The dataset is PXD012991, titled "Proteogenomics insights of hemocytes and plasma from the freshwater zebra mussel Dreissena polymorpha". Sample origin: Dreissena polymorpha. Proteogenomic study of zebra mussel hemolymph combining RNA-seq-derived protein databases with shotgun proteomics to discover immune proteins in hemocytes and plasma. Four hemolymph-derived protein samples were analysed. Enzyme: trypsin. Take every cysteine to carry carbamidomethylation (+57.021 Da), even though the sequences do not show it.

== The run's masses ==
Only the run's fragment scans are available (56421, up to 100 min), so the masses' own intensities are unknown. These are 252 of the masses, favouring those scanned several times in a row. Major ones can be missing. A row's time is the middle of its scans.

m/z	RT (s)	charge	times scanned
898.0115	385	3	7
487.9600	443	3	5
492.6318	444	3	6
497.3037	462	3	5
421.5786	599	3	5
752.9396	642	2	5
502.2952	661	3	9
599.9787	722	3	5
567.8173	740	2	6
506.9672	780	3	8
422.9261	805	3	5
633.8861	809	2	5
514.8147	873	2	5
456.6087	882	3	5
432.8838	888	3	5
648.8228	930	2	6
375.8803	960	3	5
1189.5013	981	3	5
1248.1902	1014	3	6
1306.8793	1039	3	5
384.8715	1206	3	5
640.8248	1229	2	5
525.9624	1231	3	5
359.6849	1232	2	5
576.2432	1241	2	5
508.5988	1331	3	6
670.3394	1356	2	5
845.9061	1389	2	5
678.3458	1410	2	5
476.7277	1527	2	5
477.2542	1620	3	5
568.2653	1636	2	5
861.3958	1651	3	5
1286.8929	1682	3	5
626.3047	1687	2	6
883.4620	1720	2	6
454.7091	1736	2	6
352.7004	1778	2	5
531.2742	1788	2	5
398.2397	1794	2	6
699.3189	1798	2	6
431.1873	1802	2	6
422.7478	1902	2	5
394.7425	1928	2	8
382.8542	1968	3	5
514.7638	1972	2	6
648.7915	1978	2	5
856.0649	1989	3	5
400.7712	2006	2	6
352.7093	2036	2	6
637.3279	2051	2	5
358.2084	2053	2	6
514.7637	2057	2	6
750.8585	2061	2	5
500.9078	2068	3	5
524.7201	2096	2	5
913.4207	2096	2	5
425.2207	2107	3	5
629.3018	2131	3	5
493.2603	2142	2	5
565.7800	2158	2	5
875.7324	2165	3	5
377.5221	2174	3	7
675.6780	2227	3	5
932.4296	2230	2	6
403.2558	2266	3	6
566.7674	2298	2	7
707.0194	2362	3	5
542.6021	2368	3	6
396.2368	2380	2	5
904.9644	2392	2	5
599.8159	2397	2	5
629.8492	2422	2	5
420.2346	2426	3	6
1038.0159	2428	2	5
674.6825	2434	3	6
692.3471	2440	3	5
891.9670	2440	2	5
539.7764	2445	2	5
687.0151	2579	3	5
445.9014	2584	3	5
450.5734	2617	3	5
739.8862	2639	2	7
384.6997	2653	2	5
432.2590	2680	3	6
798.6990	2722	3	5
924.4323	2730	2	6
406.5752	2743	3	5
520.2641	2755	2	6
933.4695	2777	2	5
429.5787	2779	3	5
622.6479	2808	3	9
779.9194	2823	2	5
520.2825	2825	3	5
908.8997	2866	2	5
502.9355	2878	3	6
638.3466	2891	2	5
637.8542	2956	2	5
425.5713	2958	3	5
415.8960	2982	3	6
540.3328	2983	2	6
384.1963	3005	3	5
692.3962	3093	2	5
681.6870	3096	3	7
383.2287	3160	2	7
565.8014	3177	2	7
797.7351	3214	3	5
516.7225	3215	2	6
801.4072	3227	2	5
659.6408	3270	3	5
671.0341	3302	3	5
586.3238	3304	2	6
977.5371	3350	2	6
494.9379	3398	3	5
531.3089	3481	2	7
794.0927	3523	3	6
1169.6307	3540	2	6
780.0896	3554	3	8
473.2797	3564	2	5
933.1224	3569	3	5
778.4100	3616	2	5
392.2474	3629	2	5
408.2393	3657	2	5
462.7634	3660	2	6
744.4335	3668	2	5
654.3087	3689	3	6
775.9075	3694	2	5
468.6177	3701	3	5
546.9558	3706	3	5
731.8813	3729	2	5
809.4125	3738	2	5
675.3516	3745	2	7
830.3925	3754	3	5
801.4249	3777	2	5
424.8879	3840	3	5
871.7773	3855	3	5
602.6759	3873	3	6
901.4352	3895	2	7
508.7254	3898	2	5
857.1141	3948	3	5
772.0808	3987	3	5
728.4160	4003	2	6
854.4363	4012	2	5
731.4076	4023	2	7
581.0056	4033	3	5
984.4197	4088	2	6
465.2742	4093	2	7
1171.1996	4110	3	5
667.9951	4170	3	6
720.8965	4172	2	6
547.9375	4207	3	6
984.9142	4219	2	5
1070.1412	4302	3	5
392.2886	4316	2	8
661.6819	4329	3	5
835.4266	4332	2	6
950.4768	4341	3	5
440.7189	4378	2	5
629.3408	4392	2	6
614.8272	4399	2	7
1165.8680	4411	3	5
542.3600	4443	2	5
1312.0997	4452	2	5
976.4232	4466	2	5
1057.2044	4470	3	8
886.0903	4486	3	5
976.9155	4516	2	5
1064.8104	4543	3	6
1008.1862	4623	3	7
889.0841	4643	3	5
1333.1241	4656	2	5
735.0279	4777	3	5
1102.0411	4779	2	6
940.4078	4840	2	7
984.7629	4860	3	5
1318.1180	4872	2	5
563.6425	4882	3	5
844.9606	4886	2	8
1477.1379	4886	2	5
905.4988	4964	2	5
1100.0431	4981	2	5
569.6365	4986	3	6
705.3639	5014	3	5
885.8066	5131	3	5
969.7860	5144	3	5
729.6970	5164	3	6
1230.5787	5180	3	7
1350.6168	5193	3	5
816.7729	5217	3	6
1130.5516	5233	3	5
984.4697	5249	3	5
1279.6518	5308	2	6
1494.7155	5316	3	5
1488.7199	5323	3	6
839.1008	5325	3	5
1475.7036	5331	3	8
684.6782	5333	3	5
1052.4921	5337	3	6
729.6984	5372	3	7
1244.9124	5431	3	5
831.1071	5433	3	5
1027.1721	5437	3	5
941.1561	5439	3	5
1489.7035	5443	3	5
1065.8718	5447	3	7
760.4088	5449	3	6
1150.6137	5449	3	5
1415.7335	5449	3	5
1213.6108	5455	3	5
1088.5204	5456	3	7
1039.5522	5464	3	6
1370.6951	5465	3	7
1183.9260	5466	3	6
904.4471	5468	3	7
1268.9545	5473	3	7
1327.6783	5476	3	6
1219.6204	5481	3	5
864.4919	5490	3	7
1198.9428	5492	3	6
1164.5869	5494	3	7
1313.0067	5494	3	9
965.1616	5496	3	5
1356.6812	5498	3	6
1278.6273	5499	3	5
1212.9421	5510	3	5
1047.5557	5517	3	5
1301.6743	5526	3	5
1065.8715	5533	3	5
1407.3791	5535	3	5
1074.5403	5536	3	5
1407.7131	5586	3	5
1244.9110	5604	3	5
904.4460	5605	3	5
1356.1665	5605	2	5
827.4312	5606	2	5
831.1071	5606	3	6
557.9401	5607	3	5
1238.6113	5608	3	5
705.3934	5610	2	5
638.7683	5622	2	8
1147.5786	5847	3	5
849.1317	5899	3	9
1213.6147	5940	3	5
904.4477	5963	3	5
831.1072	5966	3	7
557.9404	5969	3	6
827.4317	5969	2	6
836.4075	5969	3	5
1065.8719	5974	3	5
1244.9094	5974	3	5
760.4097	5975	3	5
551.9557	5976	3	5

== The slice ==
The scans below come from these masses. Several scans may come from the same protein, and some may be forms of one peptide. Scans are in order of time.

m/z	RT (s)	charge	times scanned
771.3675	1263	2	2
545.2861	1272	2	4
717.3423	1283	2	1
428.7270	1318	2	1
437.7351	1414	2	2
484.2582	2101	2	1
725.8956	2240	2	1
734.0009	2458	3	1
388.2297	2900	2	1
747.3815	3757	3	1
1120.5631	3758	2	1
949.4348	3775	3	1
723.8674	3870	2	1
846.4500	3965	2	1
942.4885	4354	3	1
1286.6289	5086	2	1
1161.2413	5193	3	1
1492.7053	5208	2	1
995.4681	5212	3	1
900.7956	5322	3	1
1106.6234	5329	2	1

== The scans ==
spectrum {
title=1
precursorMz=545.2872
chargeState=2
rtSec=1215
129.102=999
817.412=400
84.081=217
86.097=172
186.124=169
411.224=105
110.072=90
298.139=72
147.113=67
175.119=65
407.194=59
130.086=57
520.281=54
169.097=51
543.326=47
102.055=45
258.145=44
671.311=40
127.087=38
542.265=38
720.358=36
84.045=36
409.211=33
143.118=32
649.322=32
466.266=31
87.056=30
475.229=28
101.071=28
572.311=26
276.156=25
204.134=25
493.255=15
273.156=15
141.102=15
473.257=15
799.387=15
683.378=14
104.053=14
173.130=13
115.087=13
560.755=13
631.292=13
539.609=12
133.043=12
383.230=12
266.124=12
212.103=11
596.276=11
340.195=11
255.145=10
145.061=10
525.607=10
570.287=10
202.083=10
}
Fragment matches: [(147.113, "y1 +K"), (276.156, "y2 +E"), (407.194, "y3 +M"), (520.281, "y4 +L"), (649.322, "y5 +E"), (720.358, "y6 +A"), (817.412, "y7 +P"), (409.211, "y7(2+)"), (473.257, "y8(2+) +K"), (145.061, "b2 +SG"), (273.156, "b3 +K"), (570.287, "b6 +PAE"), (683.378, "b7 +L"), (129.102, "y1-H2O"), (130.086, "y1-NH3"), (258.145, "y2-H2O"), (493.255, "y9-NH3(2+)"), (255.145, "b3-H2O"), (298.139, "PAE internal"), (411.224, "PAEL internal"), (542.265, "PAELM internal"), (671.311, "PAELME internal"), (84.045, "immonium E-H2O"), (84.081, "immonium K-NH3"), (86.097, "immonium L/I"), (102.055, "immonium E"), (104.053, "immonium M")]
Candidate: SGKPAELMEK (prob. 0.90)

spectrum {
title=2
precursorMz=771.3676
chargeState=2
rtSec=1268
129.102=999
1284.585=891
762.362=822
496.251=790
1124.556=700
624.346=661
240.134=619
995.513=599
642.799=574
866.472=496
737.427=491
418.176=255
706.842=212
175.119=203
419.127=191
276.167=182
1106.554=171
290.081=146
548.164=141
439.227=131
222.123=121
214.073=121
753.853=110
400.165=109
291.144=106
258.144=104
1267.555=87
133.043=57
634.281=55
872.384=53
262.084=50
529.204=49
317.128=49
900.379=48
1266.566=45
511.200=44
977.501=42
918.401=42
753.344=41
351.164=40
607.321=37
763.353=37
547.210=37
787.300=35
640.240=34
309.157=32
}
Fragment matches: none made
Candidate: no confident match

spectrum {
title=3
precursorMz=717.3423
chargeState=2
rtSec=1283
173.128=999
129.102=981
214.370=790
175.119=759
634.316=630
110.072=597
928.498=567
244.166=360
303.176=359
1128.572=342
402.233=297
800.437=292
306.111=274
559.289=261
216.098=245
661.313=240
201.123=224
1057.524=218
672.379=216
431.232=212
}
Fragment matches: [(175.119, "y1 +R"), (303.176, "y2 +Q"), (431.232, "y3 +Q"), (559.289, "y4 +Q"), (672.379, "y5 +L"), (800.437, "y6 +Q"), (928.498, "y7 +Q"), (1057.524, "y8 +E"), (1128.572, "y9 +A"), (306.111, "b3 +ASM[+15.9949]")]
Candidate: ASM[+15.9949]AEQQLQQQR (prob. 0.99)

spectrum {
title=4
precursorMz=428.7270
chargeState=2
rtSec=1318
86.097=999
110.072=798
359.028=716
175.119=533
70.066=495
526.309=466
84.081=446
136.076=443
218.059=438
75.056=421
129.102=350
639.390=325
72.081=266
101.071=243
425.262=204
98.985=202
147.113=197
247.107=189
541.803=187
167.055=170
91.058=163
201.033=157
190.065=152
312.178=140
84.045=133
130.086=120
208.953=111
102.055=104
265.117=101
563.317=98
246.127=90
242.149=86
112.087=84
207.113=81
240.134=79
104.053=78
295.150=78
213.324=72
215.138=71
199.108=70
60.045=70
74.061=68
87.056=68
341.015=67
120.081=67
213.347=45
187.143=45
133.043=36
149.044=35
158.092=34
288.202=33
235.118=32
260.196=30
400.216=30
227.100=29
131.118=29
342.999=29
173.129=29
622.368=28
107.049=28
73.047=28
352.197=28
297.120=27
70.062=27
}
Fragment matches: [(175.119, "y1 +R"), (312.178, "y2 +H"), (425.262, "y3 +L"), (526.309, "y4 +T"), (639.390, "y5 +L"), (400.216, "y6(2+) +C"), (218.059, "b2 +GC"), (158.092, "y1-NH3"), (295.150, "y2-NH3"), (622.368, "y5-NH3"), (190.065, "a2"), (352.197, "TLH internal"), (74.061, "immonium T"), (86.097, "immonium L/I"), (110.072, "immonium H"), (112.087, "immonium R-NH3"), (133.043, "immonium C(cam)")]
Candidate: GCLTLHR (prob. 0.99)

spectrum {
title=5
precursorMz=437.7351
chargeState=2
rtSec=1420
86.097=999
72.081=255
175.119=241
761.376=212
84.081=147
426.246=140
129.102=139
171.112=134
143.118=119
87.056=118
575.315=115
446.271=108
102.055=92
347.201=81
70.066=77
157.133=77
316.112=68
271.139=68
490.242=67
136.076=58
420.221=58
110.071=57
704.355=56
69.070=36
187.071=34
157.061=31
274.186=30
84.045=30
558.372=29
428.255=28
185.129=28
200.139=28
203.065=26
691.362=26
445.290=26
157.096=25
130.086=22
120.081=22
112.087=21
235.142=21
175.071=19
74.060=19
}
Fragment matches: [(175.119, "y1 +R"), (347.201, "y3 +AT"), (446.271, "y4 +V"), (575.315, "y5 +E"), (704.355, "y6 +E"), (761.376, "y7 +G"), (171.112, "b2 +IG"), (143.118, "a2"), (187.071, "GE internal"), (316.112, "GEE internal"), (72.081, "immonium V"), (74.060, "immonium T"), (84.045, "immonium E-H2O"), (86.097, "immonium L/I"), (102.055, "immonium E"), (112.087, "immonium R-NH3")]
Candidate: IGEEVATR (prob. 0.99)

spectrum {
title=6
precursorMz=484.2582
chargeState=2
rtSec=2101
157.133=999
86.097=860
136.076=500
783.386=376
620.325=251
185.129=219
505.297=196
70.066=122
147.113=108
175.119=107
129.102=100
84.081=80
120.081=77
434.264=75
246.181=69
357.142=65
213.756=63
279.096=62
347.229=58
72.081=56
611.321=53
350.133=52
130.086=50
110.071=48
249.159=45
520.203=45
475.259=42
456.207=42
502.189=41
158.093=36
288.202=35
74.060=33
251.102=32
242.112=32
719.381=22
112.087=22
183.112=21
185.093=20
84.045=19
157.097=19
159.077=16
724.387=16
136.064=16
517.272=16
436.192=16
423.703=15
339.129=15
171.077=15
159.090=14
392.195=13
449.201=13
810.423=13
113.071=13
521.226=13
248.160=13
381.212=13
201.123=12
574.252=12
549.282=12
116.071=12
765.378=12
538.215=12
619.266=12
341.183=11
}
Fragment matches: [(147.113, "y1 +K"), (246.181, "y2 +V"), (347.229, "y3 +T"), (434.264, "y4 +S"), (505.297, "y5 +A"), (620.325, "y6 +D"), (783.386, "y7 +Y"), (392.195, "y7(2+)"), (185.129, "b2 +AL"), (129.102, "y1-H2O"), (130.086, "y1-NH3"), (765.378, "y7-H2O"), (157.133, "a2"), (159.077, "AS internal"), (183.112, "TV-H2O internal"), (201.123, "TV internal"), (251.102, "YD-CO internal"), (279.096, "YD internal"), (350.133, "YDA internal"), (72.081, "immonium V"), (74.060, "immonium T"), (84.081, "immonium K-NH3"), (86.097, "immonium L/I"), (136.076, "immonium Y")]
Candidate: ALYDASTVK (prob. 0.99)

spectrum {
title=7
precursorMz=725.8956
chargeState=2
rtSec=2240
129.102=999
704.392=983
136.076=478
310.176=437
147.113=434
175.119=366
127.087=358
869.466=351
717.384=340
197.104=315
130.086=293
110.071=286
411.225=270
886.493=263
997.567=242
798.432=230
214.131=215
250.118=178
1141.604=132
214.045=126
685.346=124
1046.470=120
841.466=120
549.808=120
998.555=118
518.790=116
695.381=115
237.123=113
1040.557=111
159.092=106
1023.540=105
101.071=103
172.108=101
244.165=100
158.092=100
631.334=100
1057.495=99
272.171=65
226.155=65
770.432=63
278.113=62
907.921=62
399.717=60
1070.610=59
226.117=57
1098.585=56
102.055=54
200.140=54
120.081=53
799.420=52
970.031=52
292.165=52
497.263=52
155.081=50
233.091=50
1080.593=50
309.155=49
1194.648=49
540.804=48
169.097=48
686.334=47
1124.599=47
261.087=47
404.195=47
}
Fragment matches: [(147.113, "y1 +K"), (310.176, "y2 +Y"), (411.225, "y3 +T"), (214.131, "b2 +GR"), (685.346, "b6"), (798.432, "b7 +L"), (399.717, "b7(2+)"), (869.466, "b8 +A"), (1040.557, "b9 +K[+43.0058]"), (1141.604, "b10 +T"), (129.102, "y1-H2O"), (130.086, "y1-NH3"), (292.165, "y2-H2O"), (197.104, "b2-NH3"), (1023.540, "b9-NH3"), (1124.599, "b10-NH3"), (770.432, "a7"), (841.466, "a8"), (717.384, "prec-NH3(2+)"), (136.076, "immonium Y")]
Candidate: GRPTCILAK[+43.0058]TYK (prob. 0.90)

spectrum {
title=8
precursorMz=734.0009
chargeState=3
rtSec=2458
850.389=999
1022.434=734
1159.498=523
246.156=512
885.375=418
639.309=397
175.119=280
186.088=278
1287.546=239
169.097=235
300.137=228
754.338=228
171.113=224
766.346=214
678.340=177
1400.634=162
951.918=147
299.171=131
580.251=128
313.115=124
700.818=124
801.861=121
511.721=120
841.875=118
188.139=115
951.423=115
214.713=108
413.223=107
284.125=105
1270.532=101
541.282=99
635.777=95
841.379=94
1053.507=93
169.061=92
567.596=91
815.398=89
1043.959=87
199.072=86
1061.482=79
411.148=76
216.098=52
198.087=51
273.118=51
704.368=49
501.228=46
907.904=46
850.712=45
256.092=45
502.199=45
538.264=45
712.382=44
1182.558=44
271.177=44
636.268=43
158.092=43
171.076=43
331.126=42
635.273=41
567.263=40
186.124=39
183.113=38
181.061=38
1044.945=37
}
Fragment matches: [(175.119, "y1 +R"), (246.156, "y2 +A"), (538.264, "y4 +YE"), (639.309, "y5 +T"), (754.338, "y6 +D"), (885.375, "y7 +M"), (1022.434, "y8 +H"), (511.721, "y8(2+)"), (1159.498, "y9 +H"), (580.251, "y9(2+)"), (1287.546, "y10 +Q"), (1400.634, "y11 +L"), (700.818, "y11(2+)"), (766.346, "y12(2+) +M"), (801.861, "y13(2+) +A"), (850.389, "y14(2+) +P"), (907.904, "y15(2+) +D"), (951.423, "y16(2+) +S"), (1043.959, "y18(2+) +GQ"), (171.113, "b2 +LG"), (299.171, "b3 +Q"), (501.228, "b5 +SD"), (158.092, "y1-NH3"), (1270.532, "y10-NH3"), (635.273, "y10-H2O(2+)"), (841.379, "y14-H2O(2+)"), (841.875, "y14-NH3(2+)"), (271.177, "a3"), (169.097, "PA internal"), (186.088, "GQ internal"), (198.087, "QS-H2O internal"), (216.098, "QS internal"), (273.118, "GQS internal"), (284.125, "DPA internal"), (300.137, "PAM internal"), (313.115, "QSD-H2O internal"), (331.126, "QSD internal"), (413.223, "PAML internal"), (541.282, "PAMLQ internal"), (678.340, "PAMLQH internal"), (951.918, "y16(2+) 13C")]
Candidate: LGQSDPAMLQHHMDTYEAR (prob. 0.99)

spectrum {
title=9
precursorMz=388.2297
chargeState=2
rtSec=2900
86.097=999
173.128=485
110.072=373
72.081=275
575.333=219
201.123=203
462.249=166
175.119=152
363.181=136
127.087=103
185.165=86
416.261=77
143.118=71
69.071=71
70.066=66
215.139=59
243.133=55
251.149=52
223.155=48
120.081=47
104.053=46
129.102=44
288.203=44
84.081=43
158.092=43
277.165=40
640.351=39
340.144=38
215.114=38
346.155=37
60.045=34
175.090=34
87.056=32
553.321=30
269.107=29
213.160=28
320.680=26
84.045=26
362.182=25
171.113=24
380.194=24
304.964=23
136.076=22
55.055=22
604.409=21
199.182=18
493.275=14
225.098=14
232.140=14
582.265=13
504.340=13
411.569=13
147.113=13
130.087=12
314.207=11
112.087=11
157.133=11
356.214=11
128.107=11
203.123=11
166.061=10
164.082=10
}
Fragment matches: [(175.119, "y1 +R"), (232.140, "y2 +G"), (363.181, "y3 +M"), (462.249, "y4 +V"), (575.333, "y5 +L"), (201.123, "b2 +SL"), (314.207, "b3 +L"), (158.092, "y1-NH3"), (215.114, "y2-NH3"), (346.155, "y3-NH3"), (60.045, "a1"), (173.128, "a2"), (185.165, "LV-CO internal"), (213.160, "LV internal"), (72.081, "immonium V"), (86.097, "immonium L/I"), (104.053, "immonium M"), (112.087, "immonium R-NH3")]
Candidate: SLLVMGR (prob. 0.80)

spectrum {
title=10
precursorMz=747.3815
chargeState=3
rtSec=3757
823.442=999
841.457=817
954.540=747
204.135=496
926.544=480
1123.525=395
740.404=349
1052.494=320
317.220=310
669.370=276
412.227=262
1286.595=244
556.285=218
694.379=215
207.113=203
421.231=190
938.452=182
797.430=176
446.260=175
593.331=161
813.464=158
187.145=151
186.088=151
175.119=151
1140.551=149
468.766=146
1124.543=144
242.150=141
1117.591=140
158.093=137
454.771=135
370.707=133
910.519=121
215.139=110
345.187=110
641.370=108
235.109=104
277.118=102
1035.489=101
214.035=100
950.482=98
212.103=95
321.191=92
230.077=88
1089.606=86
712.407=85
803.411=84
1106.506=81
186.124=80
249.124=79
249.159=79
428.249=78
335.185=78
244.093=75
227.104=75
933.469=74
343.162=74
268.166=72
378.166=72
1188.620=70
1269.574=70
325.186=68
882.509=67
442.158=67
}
Fragment matches: [(204.135, "y2 +GK"), (317.220, "y3 +I"), (446.260, "y4 +E"), (593.331, "y5 +F"), (694.379, "y6 +T"), (938.452, "y8 +DE"), (1052.494, "y9 +N"), (1123.525, "y10 +A"), (1286.595, "y11 +Y"), (345.187, "b3 +TSR"), (556.285, "b5 +PN"), (669.370, "b6 +I"), (335.185, "b6(2+)"), (740.404, "b7 +A"), (370.707, "b7(2+)"), (841.457, "b8 +T"), (421.231, "b8(2+)"), (954.540, "b9 +I"), (1117.591, "b10 +Y"), (186.124, "y2-H2O"), (428.249, "y4-H2O"), (1106.506, "y10-NH3"), (1269.574, "y11-NH3"), (823.442, "b8-H2O"), (412.227, "b8-H2O(2+)"), (468.766, "b9-H2O(2+)"), (641.370, "a6"), (712.407, "a7"), (813.464, "a8"), (926.544, "a9"), (1089.606, "a10"), (158.093, "AN-CO internal"), (186.088, "AN internal"), (187.145, "TI-CO internal"), (207.113, "YA-CO internal"), (212.103, "PN internal"), (215.139, "TI internal"), (230.077, "ND internal"), (235.109, "YA internal"), (249.124, "TF internal"), (277.118, "FE internal"), (325.186, "PNI internal"), (378.166, "ETF internal")]
Candidate: TSRPNIATIYANDETFEIGK (prob. 0.99)

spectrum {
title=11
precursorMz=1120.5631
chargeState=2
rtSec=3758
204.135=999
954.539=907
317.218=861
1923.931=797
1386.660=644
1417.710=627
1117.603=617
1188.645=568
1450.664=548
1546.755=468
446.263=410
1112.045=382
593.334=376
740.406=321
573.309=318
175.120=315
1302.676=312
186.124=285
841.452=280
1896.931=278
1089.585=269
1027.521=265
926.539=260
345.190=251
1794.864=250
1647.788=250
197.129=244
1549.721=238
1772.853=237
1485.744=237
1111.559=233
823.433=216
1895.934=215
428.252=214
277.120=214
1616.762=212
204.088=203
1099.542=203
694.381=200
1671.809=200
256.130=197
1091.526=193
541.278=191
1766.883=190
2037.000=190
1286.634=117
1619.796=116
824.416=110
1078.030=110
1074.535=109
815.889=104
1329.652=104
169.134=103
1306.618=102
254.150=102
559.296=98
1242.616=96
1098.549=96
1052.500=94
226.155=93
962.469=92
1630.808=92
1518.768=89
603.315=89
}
Same neutral mass as scan 10, in a different charge state and at about the same time. The peaks in common include that scan's b9, b10, y2, y3, y4, y5, y6 and y9.
Fragment matches: [(204.135, "y2 +GK"), (317.218, "y3 +I"), (446.263, "y4 +E"), (593.334, "y5 +F"), (694.381, "y6 +T"), (823.433, "y7 +E"), (1052.500, "y9 +ND"), (1895.934, "y17"), (345.190, "b3 +TSR"), (740.406, "b7"), (841.452, "b8 +T"), (954.539, "b9 +I"), (1117.603, "b10 +Y"), (559.296, "b10(2+)"), (1188.645, "b11 +A"), (1302.676, "b12 +N"), (1417.710, "b13 +D"), (1546.755, "b14 +E"), (1647.788, "b15 +T"), (824.416, "b15(2+)"), (1794.864, "b16 +F"), (1923.931, "b17 +E"), (962.469, "b17(2+)"), (2037.000, "b18 +I"), (186.124, "y2-H2O"), (428.252, "y4-H2O"), (815.889, "b15-NH3(2+)"), (926.539, "a9"), (1518.768, "a14"), (1766.883, "a16"), (1111.559, "prec-H2O(2+)"), (1112.045, "prec-NH3(2+)"), (277.120, "FE internal"), (1896.931, "y17 13C")]
Candidate: TSRPNIATIYANDETFEIGK (prob. 0.99)

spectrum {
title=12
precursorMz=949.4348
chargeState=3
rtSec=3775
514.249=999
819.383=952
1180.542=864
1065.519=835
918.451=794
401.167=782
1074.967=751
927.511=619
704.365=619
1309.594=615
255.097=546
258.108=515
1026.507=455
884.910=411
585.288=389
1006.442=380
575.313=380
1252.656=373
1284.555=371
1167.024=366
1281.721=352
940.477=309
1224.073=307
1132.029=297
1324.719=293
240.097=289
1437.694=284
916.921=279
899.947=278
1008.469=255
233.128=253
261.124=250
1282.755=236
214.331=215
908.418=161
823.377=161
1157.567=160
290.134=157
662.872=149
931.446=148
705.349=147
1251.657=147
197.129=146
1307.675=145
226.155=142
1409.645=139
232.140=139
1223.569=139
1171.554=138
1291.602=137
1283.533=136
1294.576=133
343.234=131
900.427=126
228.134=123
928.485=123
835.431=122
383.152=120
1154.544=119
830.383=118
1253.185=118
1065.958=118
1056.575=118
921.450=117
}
Fragment matches: [(575.313, "y5"), (704.365, "y6 +E"), (819.383, "y7 +D"), (918.451, "y8 +V"), (1065.519, "y9 +F"), (1180.542, "y10 +D"), (1309.594, "y11 +E"), (1437.694, "y12 +K"), (1006.442, "y17(2+)"), (1074.967, "y18(2+) +H"), (1167.024, "y20(2+) +AI"), (1223.569, "y21(2+) +L"), (401.167, "b3 +[+42.0106]-TEQ"), (514.249, "b4 +L"), (585.288, "b5 +A"), (835.431, "b7 +IH"), (1294.576, "b11"), (1065.958, "y18-H2O(2+)"), (255.097, "b2-H2O"), (383.152, "b3-H2O"), (240.097, "EQ-H2O internal"), (258.108, "EQ internal"), (1224.073, "y21(2+) 13C")]
Candidate: [+42.0106]-TEQLAIHSNEEDKEDFVDESIAER (prob. 0.99)

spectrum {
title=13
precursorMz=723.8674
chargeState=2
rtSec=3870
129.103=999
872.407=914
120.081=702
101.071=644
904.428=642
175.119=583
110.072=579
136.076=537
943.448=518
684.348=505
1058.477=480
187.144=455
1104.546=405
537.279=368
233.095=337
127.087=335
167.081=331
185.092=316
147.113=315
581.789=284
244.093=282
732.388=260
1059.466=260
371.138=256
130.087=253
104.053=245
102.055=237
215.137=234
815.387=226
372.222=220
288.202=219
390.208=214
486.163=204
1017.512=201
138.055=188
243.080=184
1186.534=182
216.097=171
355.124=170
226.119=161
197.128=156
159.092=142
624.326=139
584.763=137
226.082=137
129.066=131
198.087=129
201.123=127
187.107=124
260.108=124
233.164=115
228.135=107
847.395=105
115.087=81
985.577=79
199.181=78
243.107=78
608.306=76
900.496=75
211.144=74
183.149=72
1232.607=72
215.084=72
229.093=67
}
Fragment matches: [(175.119, "y1 +R"), (288.202, "y2 +L"), (732.388, "y6"), (847.395, "y7 +D"), (904.428, "y8 +G"), (1017.512, "y9 +L"), (1104.546, "y10 +S"), (1232.607, "y11 +Q"), (215.137, "b2 +TL"), (197.128, "b2-H2O"), (187.144, "a2"), (101.071, "immonium Q"), (104.053, "immonium M")]
Candidate: TLQSLGDMANQLR (prob. 0.90)
Likely also present: EMQDAGMFFTNR, 2+, precursor 723.81. Ions: y3 390.208, y4 537.279, y5 684.348, y6 815.387, y7 872.407, y8 943.448, y9 1058.477, y10 1186.534

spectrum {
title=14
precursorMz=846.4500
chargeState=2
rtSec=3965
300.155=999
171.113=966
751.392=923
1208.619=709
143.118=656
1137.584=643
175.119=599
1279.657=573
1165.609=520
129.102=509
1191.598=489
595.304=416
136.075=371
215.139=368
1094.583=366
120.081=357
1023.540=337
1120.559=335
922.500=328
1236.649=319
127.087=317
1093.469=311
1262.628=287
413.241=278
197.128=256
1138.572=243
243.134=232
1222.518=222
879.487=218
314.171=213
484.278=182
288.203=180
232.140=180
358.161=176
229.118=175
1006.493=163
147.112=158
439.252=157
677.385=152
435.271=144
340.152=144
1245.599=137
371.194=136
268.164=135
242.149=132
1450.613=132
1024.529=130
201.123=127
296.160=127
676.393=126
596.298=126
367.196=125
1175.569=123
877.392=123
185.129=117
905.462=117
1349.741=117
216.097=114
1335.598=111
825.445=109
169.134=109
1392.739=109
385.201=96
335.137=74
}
Fragment matches: [(175.119, "y1 +R"), (288.203, "y2 +I"), (435.271, "y3 +F"), (595.304, "y4 +C"), (751.392, "y6 +GV"), (922.500, "y7 +K[+43.0058]"), (1023.540, "y8 +T"), (1137.584, "y9 +N"), (1208.619, "y10 +A"), (1279.657, "y11 +A"), (1392.739, "y12 +L"), (171.113, "b2 +AV"), (300.155, "b3 +E"), (413.241, "b4 +L"), (484.278, "b5 +A"), (905.462, "y7-NH3"), (1120.559, "y9-NH3"), (1191.598, "y10-NH3"), (596.298, "y10-NH3(2+)"), (1262.628, "y11-NH3"), (143.118, "a2"), (185.129, "LA internal"), (201.123, "VE-CO internal"), (215.139, "EL-CO internal"), (216.097, "NT internal"), (229.118, "VE internal"), (243.134, "EL internal"), (296.160, "ELA-H2O internal"), (314.171, "ELA internal"), (120.081, "immonium F")]
Candidate: AVELAANTK[+43.0058]GVCFIR (prob. 0.90)

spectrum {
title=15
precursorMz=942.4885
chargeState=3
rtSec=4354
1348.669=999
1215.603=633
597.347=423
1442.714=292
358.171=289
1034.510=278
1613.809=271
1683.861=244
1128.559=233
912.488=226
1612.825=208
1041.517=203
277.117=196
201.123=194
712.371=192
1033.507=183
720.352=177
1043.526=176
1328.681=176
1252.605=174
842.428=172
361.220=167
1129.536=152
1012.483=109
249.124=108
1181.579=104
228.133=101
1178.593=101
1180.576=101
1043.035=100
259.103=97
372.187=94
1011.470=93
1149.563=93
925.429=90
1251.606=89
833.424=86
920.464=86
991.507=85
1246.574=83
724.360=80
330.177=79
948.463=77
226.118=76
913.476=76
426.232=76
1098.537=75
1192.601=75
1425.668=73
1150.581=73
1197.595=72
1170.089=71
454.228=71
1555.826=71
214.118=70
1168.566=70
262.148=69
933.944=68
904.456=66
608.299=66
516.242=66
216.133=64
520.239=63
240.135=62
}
Fragment matches: none made
Candidate: unassigned

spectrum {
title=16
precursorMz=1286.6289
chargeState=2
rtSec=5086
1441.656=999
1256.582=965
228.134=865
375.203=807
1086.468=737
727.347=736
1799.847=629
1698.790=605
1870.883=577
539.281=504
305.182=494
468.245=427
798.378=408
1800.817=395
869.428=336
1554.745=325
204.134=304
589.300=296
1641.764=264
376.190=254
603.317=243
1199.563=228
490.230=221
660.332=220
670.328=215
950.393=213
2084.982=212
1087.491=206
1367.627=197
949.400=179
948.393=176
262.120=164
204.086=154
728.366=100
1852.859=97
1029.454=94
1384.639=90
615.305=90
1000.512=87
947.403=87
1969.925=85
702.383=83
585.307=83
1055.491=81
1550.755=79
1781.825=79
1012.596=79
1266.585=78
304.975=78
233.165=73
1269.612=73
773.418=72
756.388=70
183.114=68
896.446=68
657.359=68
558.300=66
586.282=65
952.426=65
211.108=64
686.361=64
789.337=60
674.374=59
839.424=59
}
Fragment matches: [(204.134, "y2 +GK"), (305.182, "y3 +T"), (468.245, "y4 +Y"), (539.281, "y5 +A"), (670.328, "y6 +M"), (727.347, "y7 +G"), (798.378, "y8 +A"), (869.428, "y9 +A"), (1029.454, "y10 +C"), (1086.468, "y11 +G"), (1199.563, "y12 +L"), (1256.582, "y13 +G"), (1384.639, "y14 +Q"), (1441.656, "y15 +G"), (1554.745, "y16 +L"), (1641.764, "y17 +S"), (1698.790, "y18 +G"), (1799.847, "y19 +T"), (1870.883, "y20 +A"), (1969.925, "y21 +V"), (2084.982, "y22 +D"), (228.134, "b2 +LN"), (375.203, "b3 +F"), (603.317, "b5 +ID"), (702.383, "b6 +V"), (773.418, "b7 +A"), (1367.627, "y14-NH3"), (1781.825, "y19-H2O"), (1852.859, "y20-H2O"), (211.108, "b2-NH3"), (585.307, "b5-H2O"), (586.282, "b5-NH3"), (756.388, "b7-NH3"), (1000.512, "b10-H2O"), (262.120, "NF internal"), (376.190, "FID internal"), (490.230, "NFID internal")]
Candidate: LNFIDVATGSLGQGLGCAAGMAYTGK (prob. 0.99)

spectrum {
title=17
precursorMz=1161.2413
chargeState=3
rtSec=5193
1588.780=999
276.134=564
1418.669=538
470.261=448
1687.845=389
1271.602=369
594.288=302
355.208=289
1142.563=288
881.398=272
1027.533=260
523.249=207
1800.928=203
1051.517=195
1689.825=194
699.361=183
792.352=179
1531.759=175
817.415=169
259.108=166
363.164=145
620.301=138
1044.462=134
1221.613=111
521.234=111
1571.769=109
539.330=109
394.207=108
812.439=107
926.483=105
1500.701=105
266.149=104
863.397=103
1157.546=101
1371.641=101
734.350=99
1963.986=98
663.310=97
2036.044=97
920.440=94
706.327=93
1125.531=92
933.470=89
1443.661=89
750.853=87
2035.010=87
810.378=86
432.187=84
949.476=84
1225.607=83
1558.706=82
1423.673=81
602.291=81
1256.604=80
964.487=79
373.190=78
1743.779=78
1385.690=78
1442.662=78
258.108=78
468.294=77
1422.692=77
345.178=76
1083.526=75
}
Fragment matches: [(926.483, "y8"), (2036.044, "y20"), (1225.607, "y23(2+) +WDL"), (1689.825, "y32(2+)"), (699.361, "b7"), (1963.986, "b19-NH3")]
Candidate: TGALQEVM[+15.9949]AIWDLHGTGAITNTAVSHLEGDISR at M+2 (prob. 0.20); alternatively GGRQSVNGLPTCESMVLYQLNKPLSTEAMDGK at M+1 (prob. 0.15)
Another sequence also explains some of the peaks.

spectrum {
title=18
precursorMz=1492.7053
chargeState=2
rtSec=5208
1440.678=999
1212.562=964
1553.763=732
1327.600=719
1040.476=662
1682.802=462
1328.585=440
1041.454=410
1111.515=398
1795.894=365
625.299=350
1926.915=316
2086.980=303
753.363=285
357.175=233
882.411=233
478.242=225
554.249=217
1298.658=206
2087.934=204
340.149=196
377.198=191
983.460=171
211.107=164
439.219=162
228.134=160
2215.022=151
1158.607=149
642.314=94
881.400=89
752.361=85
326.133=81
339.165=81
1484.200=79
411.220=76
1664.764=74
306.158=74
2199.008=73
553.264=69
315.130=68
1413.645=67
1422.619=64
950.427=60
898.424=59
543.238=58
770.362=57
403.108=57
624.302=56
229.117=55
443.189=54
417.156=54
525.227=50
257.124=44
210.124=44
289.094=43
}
Fragment matches: [(306.158, "y2 +MR"), (377.198, "y3 +A"), (478.242, "y4 +T"), (753.363, "y6 +QF"), (882.411, "y7 +E"), (983.460, "y8 +T"), (1040.476, "y9 +G"), (1111.515, "y10 +A"), (1212.562, "y11 +T"), (1327.600, "y12 +D"), (1440.678, "y13 +L"), (1553.763, "y14 +I"), (1682.802, "y15 +E"), (1795.894, "y16 +L"), (1926.915, "y17 +M"), (2086.980, "y18 +C"), (2215.022, "y19 +Q"), (228.134, "b2 +QV"), (357.175, "b3 +E"), (642.314, "b6 +VDA"), (770.362, "b7 +Q"), (898.424, "b8 +Q"), (1664.764, "y15-H2O"), (210.124, "b2-H2O"), (211.107, "b2-NH3"), (339.165, "b3-H2O"), (340.149, "b3-NH3"), (439.219, "b4-NH3"), (553.264, "b5-H2O"), (554.249, "b5-NH3"), (624.302, "b6-H2O"), (752.361, "b7-H2O"), (881.400, "b8-NH3"), (1484.200, "prec-NH3(2+)"), (229.117, "VE internal"), (257.124, "QQ internal"), (289.094, "QC internal"), (315.130, "DAQ internal"), (417.156, "QQC internal"), (443.189, "DAQQ internal")]
Candidate: QVEVDAQQCMLEILDTAGTEQFTAMR (prob. 0.90)

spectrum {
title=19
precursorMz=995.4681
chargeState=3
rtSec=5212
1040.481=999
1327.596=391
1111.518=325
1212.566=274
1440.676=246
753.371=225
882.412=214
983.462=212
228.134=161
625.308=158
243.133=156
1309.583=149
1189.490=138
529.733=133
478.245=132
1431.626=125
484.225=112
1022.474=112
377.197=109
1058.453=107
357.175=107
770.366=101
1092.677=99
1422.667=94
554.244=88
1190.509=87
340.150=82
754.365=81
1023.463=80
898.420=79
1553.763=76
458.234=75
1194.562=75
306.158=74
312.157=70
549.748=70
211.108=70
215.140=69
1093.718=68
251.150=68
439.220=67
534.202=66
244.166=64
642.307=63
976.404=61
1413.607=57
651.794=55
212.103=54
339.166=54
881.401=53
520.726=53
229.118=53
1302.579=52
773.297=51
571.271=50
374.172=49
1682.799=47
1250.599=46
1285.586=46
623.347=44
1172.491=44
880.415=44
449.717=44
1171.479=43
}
Same neutral mass as scan 18, in a different charge state and at about the same time. Shared peaks include scan 18's y8, y9, y10, y11, y12, y13, y14 and y15.
Fragment matches: [(306.158, "y2 +MR"), (377.197, "y3 +A"), (478.245, "y4 +T"), (625.308, "y5 +F"), (753.371, "y6 +Q"), (882.412, "y7 +E"), (983.462, "y8 +T"), (1040.481, "y9 +G"), (1111.518, "y10 +A"), (1212.566, "y11 +T"), (1327.596, "y12 +D"), (1440.676, "y13 +L"), (1553.763, "y14 +I"), (1682.799, "y15 +E"), (228.134, "b2 +QV"), (357.175, "b3 +E"), (571.271, "b5 +VD"), (642.307, "b6 +A"), (770.366, "b7 +Q"), (898.420, "b8 +Q"), (1058.453, "b9 +C"), (1189.490, "b10 +M"), (1302.579, "b11 +L"), (1431.626, "b12 +E"), (1022.474, "y9-H2O"), (1023.463, "y9-NH3"), (1194.562, "y11-H2O"), (1309.583, "y12-H2O"), (1422.667, "y13-H2O"), (211.108, "b2-NH3"), (339.166, "b3-H2O"), (340.150, "b3-NH3"), (439.220, "b4-NH3"), (554.244, "b5-NH3"), (880.415, "b8-H2O"), (881.401, "b8-NH3"), (1171.479, "b10-H2O"), (1413.607, "b12-H2O"), (215.140, "LE-CO internal"), (229.118, "VE internal"), (243.133, "LE internal"), (374.172, "MLE internal"), (534.202, "CMLE internal"), (1172.491, "b10-H2O 13C")]
Candidate: QVEVDAQQCMLEILDTAGTEQFTAMR (prob. 0.99)

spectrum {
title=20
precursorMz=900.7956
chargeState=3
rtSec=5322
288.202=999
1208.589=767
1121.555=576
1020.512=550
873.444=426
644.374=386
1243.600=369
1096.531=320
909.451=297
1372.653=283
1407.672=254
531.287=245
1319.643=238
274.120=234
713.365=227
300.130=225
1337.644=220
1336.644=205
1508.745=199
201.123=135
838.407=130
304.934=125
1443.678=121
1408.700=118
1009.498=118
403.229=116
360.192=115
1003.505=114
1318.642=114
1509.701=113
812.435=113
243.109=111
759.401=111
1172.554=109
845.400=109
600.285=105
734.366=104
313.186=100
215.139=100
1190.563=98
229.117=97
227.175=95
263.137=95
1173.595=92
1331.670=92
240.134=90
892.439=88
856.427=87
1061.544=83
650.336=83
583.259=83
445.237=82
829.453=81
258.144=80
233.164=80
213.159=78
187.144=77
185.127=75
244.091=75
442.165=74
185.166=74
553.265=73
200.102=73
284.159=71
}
Fragment matches: [(288.202, "y2 +LR"), (403.229, "y3 +D"), (531.287, "y4 +Q"), (644.374, "y5 +L"), (759.401, "y6 +D"), (873.444, "y7 +N"), (1020.512, "y8 +F"), (1121.555, "y9 +T"), (1208.589, "y10 +S"), (1336.644, "y11 +Q"), (1407.672, "y12 +A"), (1508.745, "y13 +T"), (300.130, "b3 +NGQ"), (829.453, "b8"), (856.427, "y7-NH3"), (1190.563, "y10-H2O"), (1318.642, "y11-H2O"), (600.285, "b6-NH3"), (713.365, "b7-NH3"), (812.435, "b8-NH3"), (1061.544, "b10-H2O"), (185.166, "LV-CO internal"), (187.144, "IT-CO internal"), (200.102, "AQ internal"), (201.123, "SI internal"), (213.159, "LV internal"), (215.139, "IT internal"), (227.175, "LL internal"), (229.117, "DL internal"), (243.109, "GQG internal"), (244.091, "QD internal"), (263.137, "VY internal"), (1337.644, "y11 13C")]
Candidate: NGQGFLLVYSITAQSTFNDLQDLR (prob. 0.99)

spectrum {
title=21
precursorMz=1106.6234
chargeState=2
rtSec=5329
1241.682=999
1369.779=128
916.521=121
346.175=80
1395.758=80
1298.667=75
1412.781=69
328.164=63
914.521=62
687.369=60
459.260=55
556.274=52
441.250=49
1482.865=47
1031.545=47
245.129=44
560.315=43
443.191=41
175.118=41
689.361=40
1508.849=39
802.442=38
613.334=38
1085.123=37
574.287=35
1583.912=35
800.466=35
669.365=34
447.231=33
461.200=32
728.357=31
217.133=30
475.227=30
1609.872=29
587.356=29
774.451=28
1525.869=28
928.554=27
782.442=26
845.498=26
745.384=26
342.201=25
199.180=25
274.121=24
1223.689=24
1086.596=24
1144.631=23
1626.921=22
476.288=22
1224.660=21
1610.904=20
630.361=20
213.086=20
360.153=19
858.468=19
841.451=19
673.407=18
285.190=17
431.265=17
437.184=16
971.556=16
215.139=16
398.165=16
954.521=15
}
Fragment matches: [(175.118, "y1 +R"), (447.231, "y4 +SNA"), (560.315, "y5 +L"), (673.407, "y6 +I"), (774.451, "y7 +T"), (916.521, "y9 +AA"), (1031.545, "y10 +D"), (1144.631, "y11 +L"), (1241.682, "y12 +P"), (1412.781, "y13 +K[+43.0058]"), (1525.869, "y14 +L"), (1626.921, "y15 +T"), (342.201, "b3 +IID"), (687.369, "b6 +PFT"), (800.466, "b7 +L"), (971.556, "b8 +K[+43.0058]"), (1223.689, "y12-H2O"), (1224.660, "y12-NH3"), (1395.758, "y13-NH3"), (1508.849, "y14-NH3"), (1609.872, "y15-NH3"), (669.365, "b6-H2O"), (782.442, "b7-H2O"), (954.521, "b8-NH3"), (199.180, "a2"), (213.086, "DP internal"), (215.139, "TL internal"), (217.133, "PF-CO internal"), (245.129, "PF internal"), (285.190, "LK[+43.0058] internal"), (328.164, "PFT-H2O internal"), (346.175, "PFT internal"), (360.153, "DPF internal"), (459.260, "PFTL internal"), (461.200, "DPFT internal"), (630.361, "PFTLK[+43.0058] internal")]
Candidate: IIDPFTLK[+43.0058]PLDAATILSNAR (prob. 0.90)

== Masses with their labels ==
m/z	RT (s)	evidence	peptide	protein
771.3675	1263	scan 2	unknown	-
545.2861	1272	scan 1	SGKPAELMEK	transketolase (A0A9D4JSG3)
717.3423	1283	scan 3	ASM[+15.9949]AEQQLQQQR	Mitochondrial import receptor subunit TOM22 homolog (A0A9D4M4K8)
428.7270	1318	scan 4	GCLTLHR	glutamine--fructose-6-phosphate transaminase (isomerizing) (A0A9D4RHL1)
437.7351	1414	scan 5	IGEEVATR	transketolase (A0A9D4JSG3)
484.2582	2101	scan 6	ALYDASTVK	transketolase (A0A9D4JSG3)
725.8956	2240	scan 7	GRPTCILAK[+43.0058]TYK	transketolase (A0A9D4JSG3)
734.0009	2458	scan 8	LGQSDPAMLQHHMDTYEAR	transketolase (A0A9D4JSG3)
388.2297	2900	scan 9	SLLVMGR (uncertain)	glutamine--fructose-6-phosphate transaminase (isomerizing) (A0A9D4RHL1), if the peptide is right
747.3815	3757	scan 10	TSRPNIATIYANDETFEIGK	transketolase (A0A9D4JSG3)
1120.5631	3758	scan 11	TSRPNIATIYANDETFEIGK	transketolase (A0A9D4JSG3)
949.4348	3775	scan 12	[+42.0106]-TEQLAIHSNEEDKEDFVDESIAER	Mitochondrial import receptor subunit TOM22 homolog (A0A9D4M4K8)
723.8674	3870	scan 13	TLQSLGDMANQLR	transketolase (A0A9D4JSG3)
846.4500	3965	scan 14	AVELAANTK[+43.0058]GVCFIR	transketolase (A0A9D4JSG3)
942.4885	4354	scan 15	unknown	-
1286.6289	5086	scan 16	LNFIDVATGSLGQGLGCAAGMAYTGK	transketolase (A0A9D4JSG3)
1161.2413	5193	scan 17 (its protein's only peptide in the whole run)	TGALQEVM[+15.9949]AIWDLHGTGAITNTAVSHLEGDISR at M+2 (only a guess)	Serine/threonine-protein phosphatase (A0A9D4S2X8), if the peptide is right (rests on one peptide)
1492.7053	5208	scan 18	QVEVDAQQCMLEILDTAGTEQFTAMR	small monomeric GTPase (A0A9D4GQZ5)
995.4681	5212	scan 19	QVEVDAQQCMLEILDTAGTEQFTAMR	small monomeric GTPase (A0A9D4GQZ5)
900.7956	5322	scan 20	NGQGFLLVYSITAQSTFNDLQDLR	small monomeric GTPase (A0A9D4GQZ5)
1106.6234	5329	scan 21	IIDPFTLK[+43.0058]PLDAATILSNAR	transketolase (A0A9D4JSG3)

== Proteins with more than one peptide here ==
- Scans 1, 5, 6, 7, 8, 10, 11, 13, 14, 16 and 21: 10 peptides of transketolase (DPMN_120763, A0A9D4JSG3). These scans cover residues 11-23, 115-140, 187-205, 227-247, 315-322, 461-495, 535-554 and 599-608 of its 625 residues.
- Scans 3 and 12: 2 peptides of Mitochondrial import receptor subunit TOM22 homolog (DPMN_032865, A0A9D4M4K8). These scans cover residues 2-25 and 84-95 of its 125 residues.
- Scans 18, 19 and 20: 2 peptides of small monomeric GTPase (DPMN_121582, A0A9D4GQZ5). These scans cover residues 43-68 and 74-97 of its 187 residues.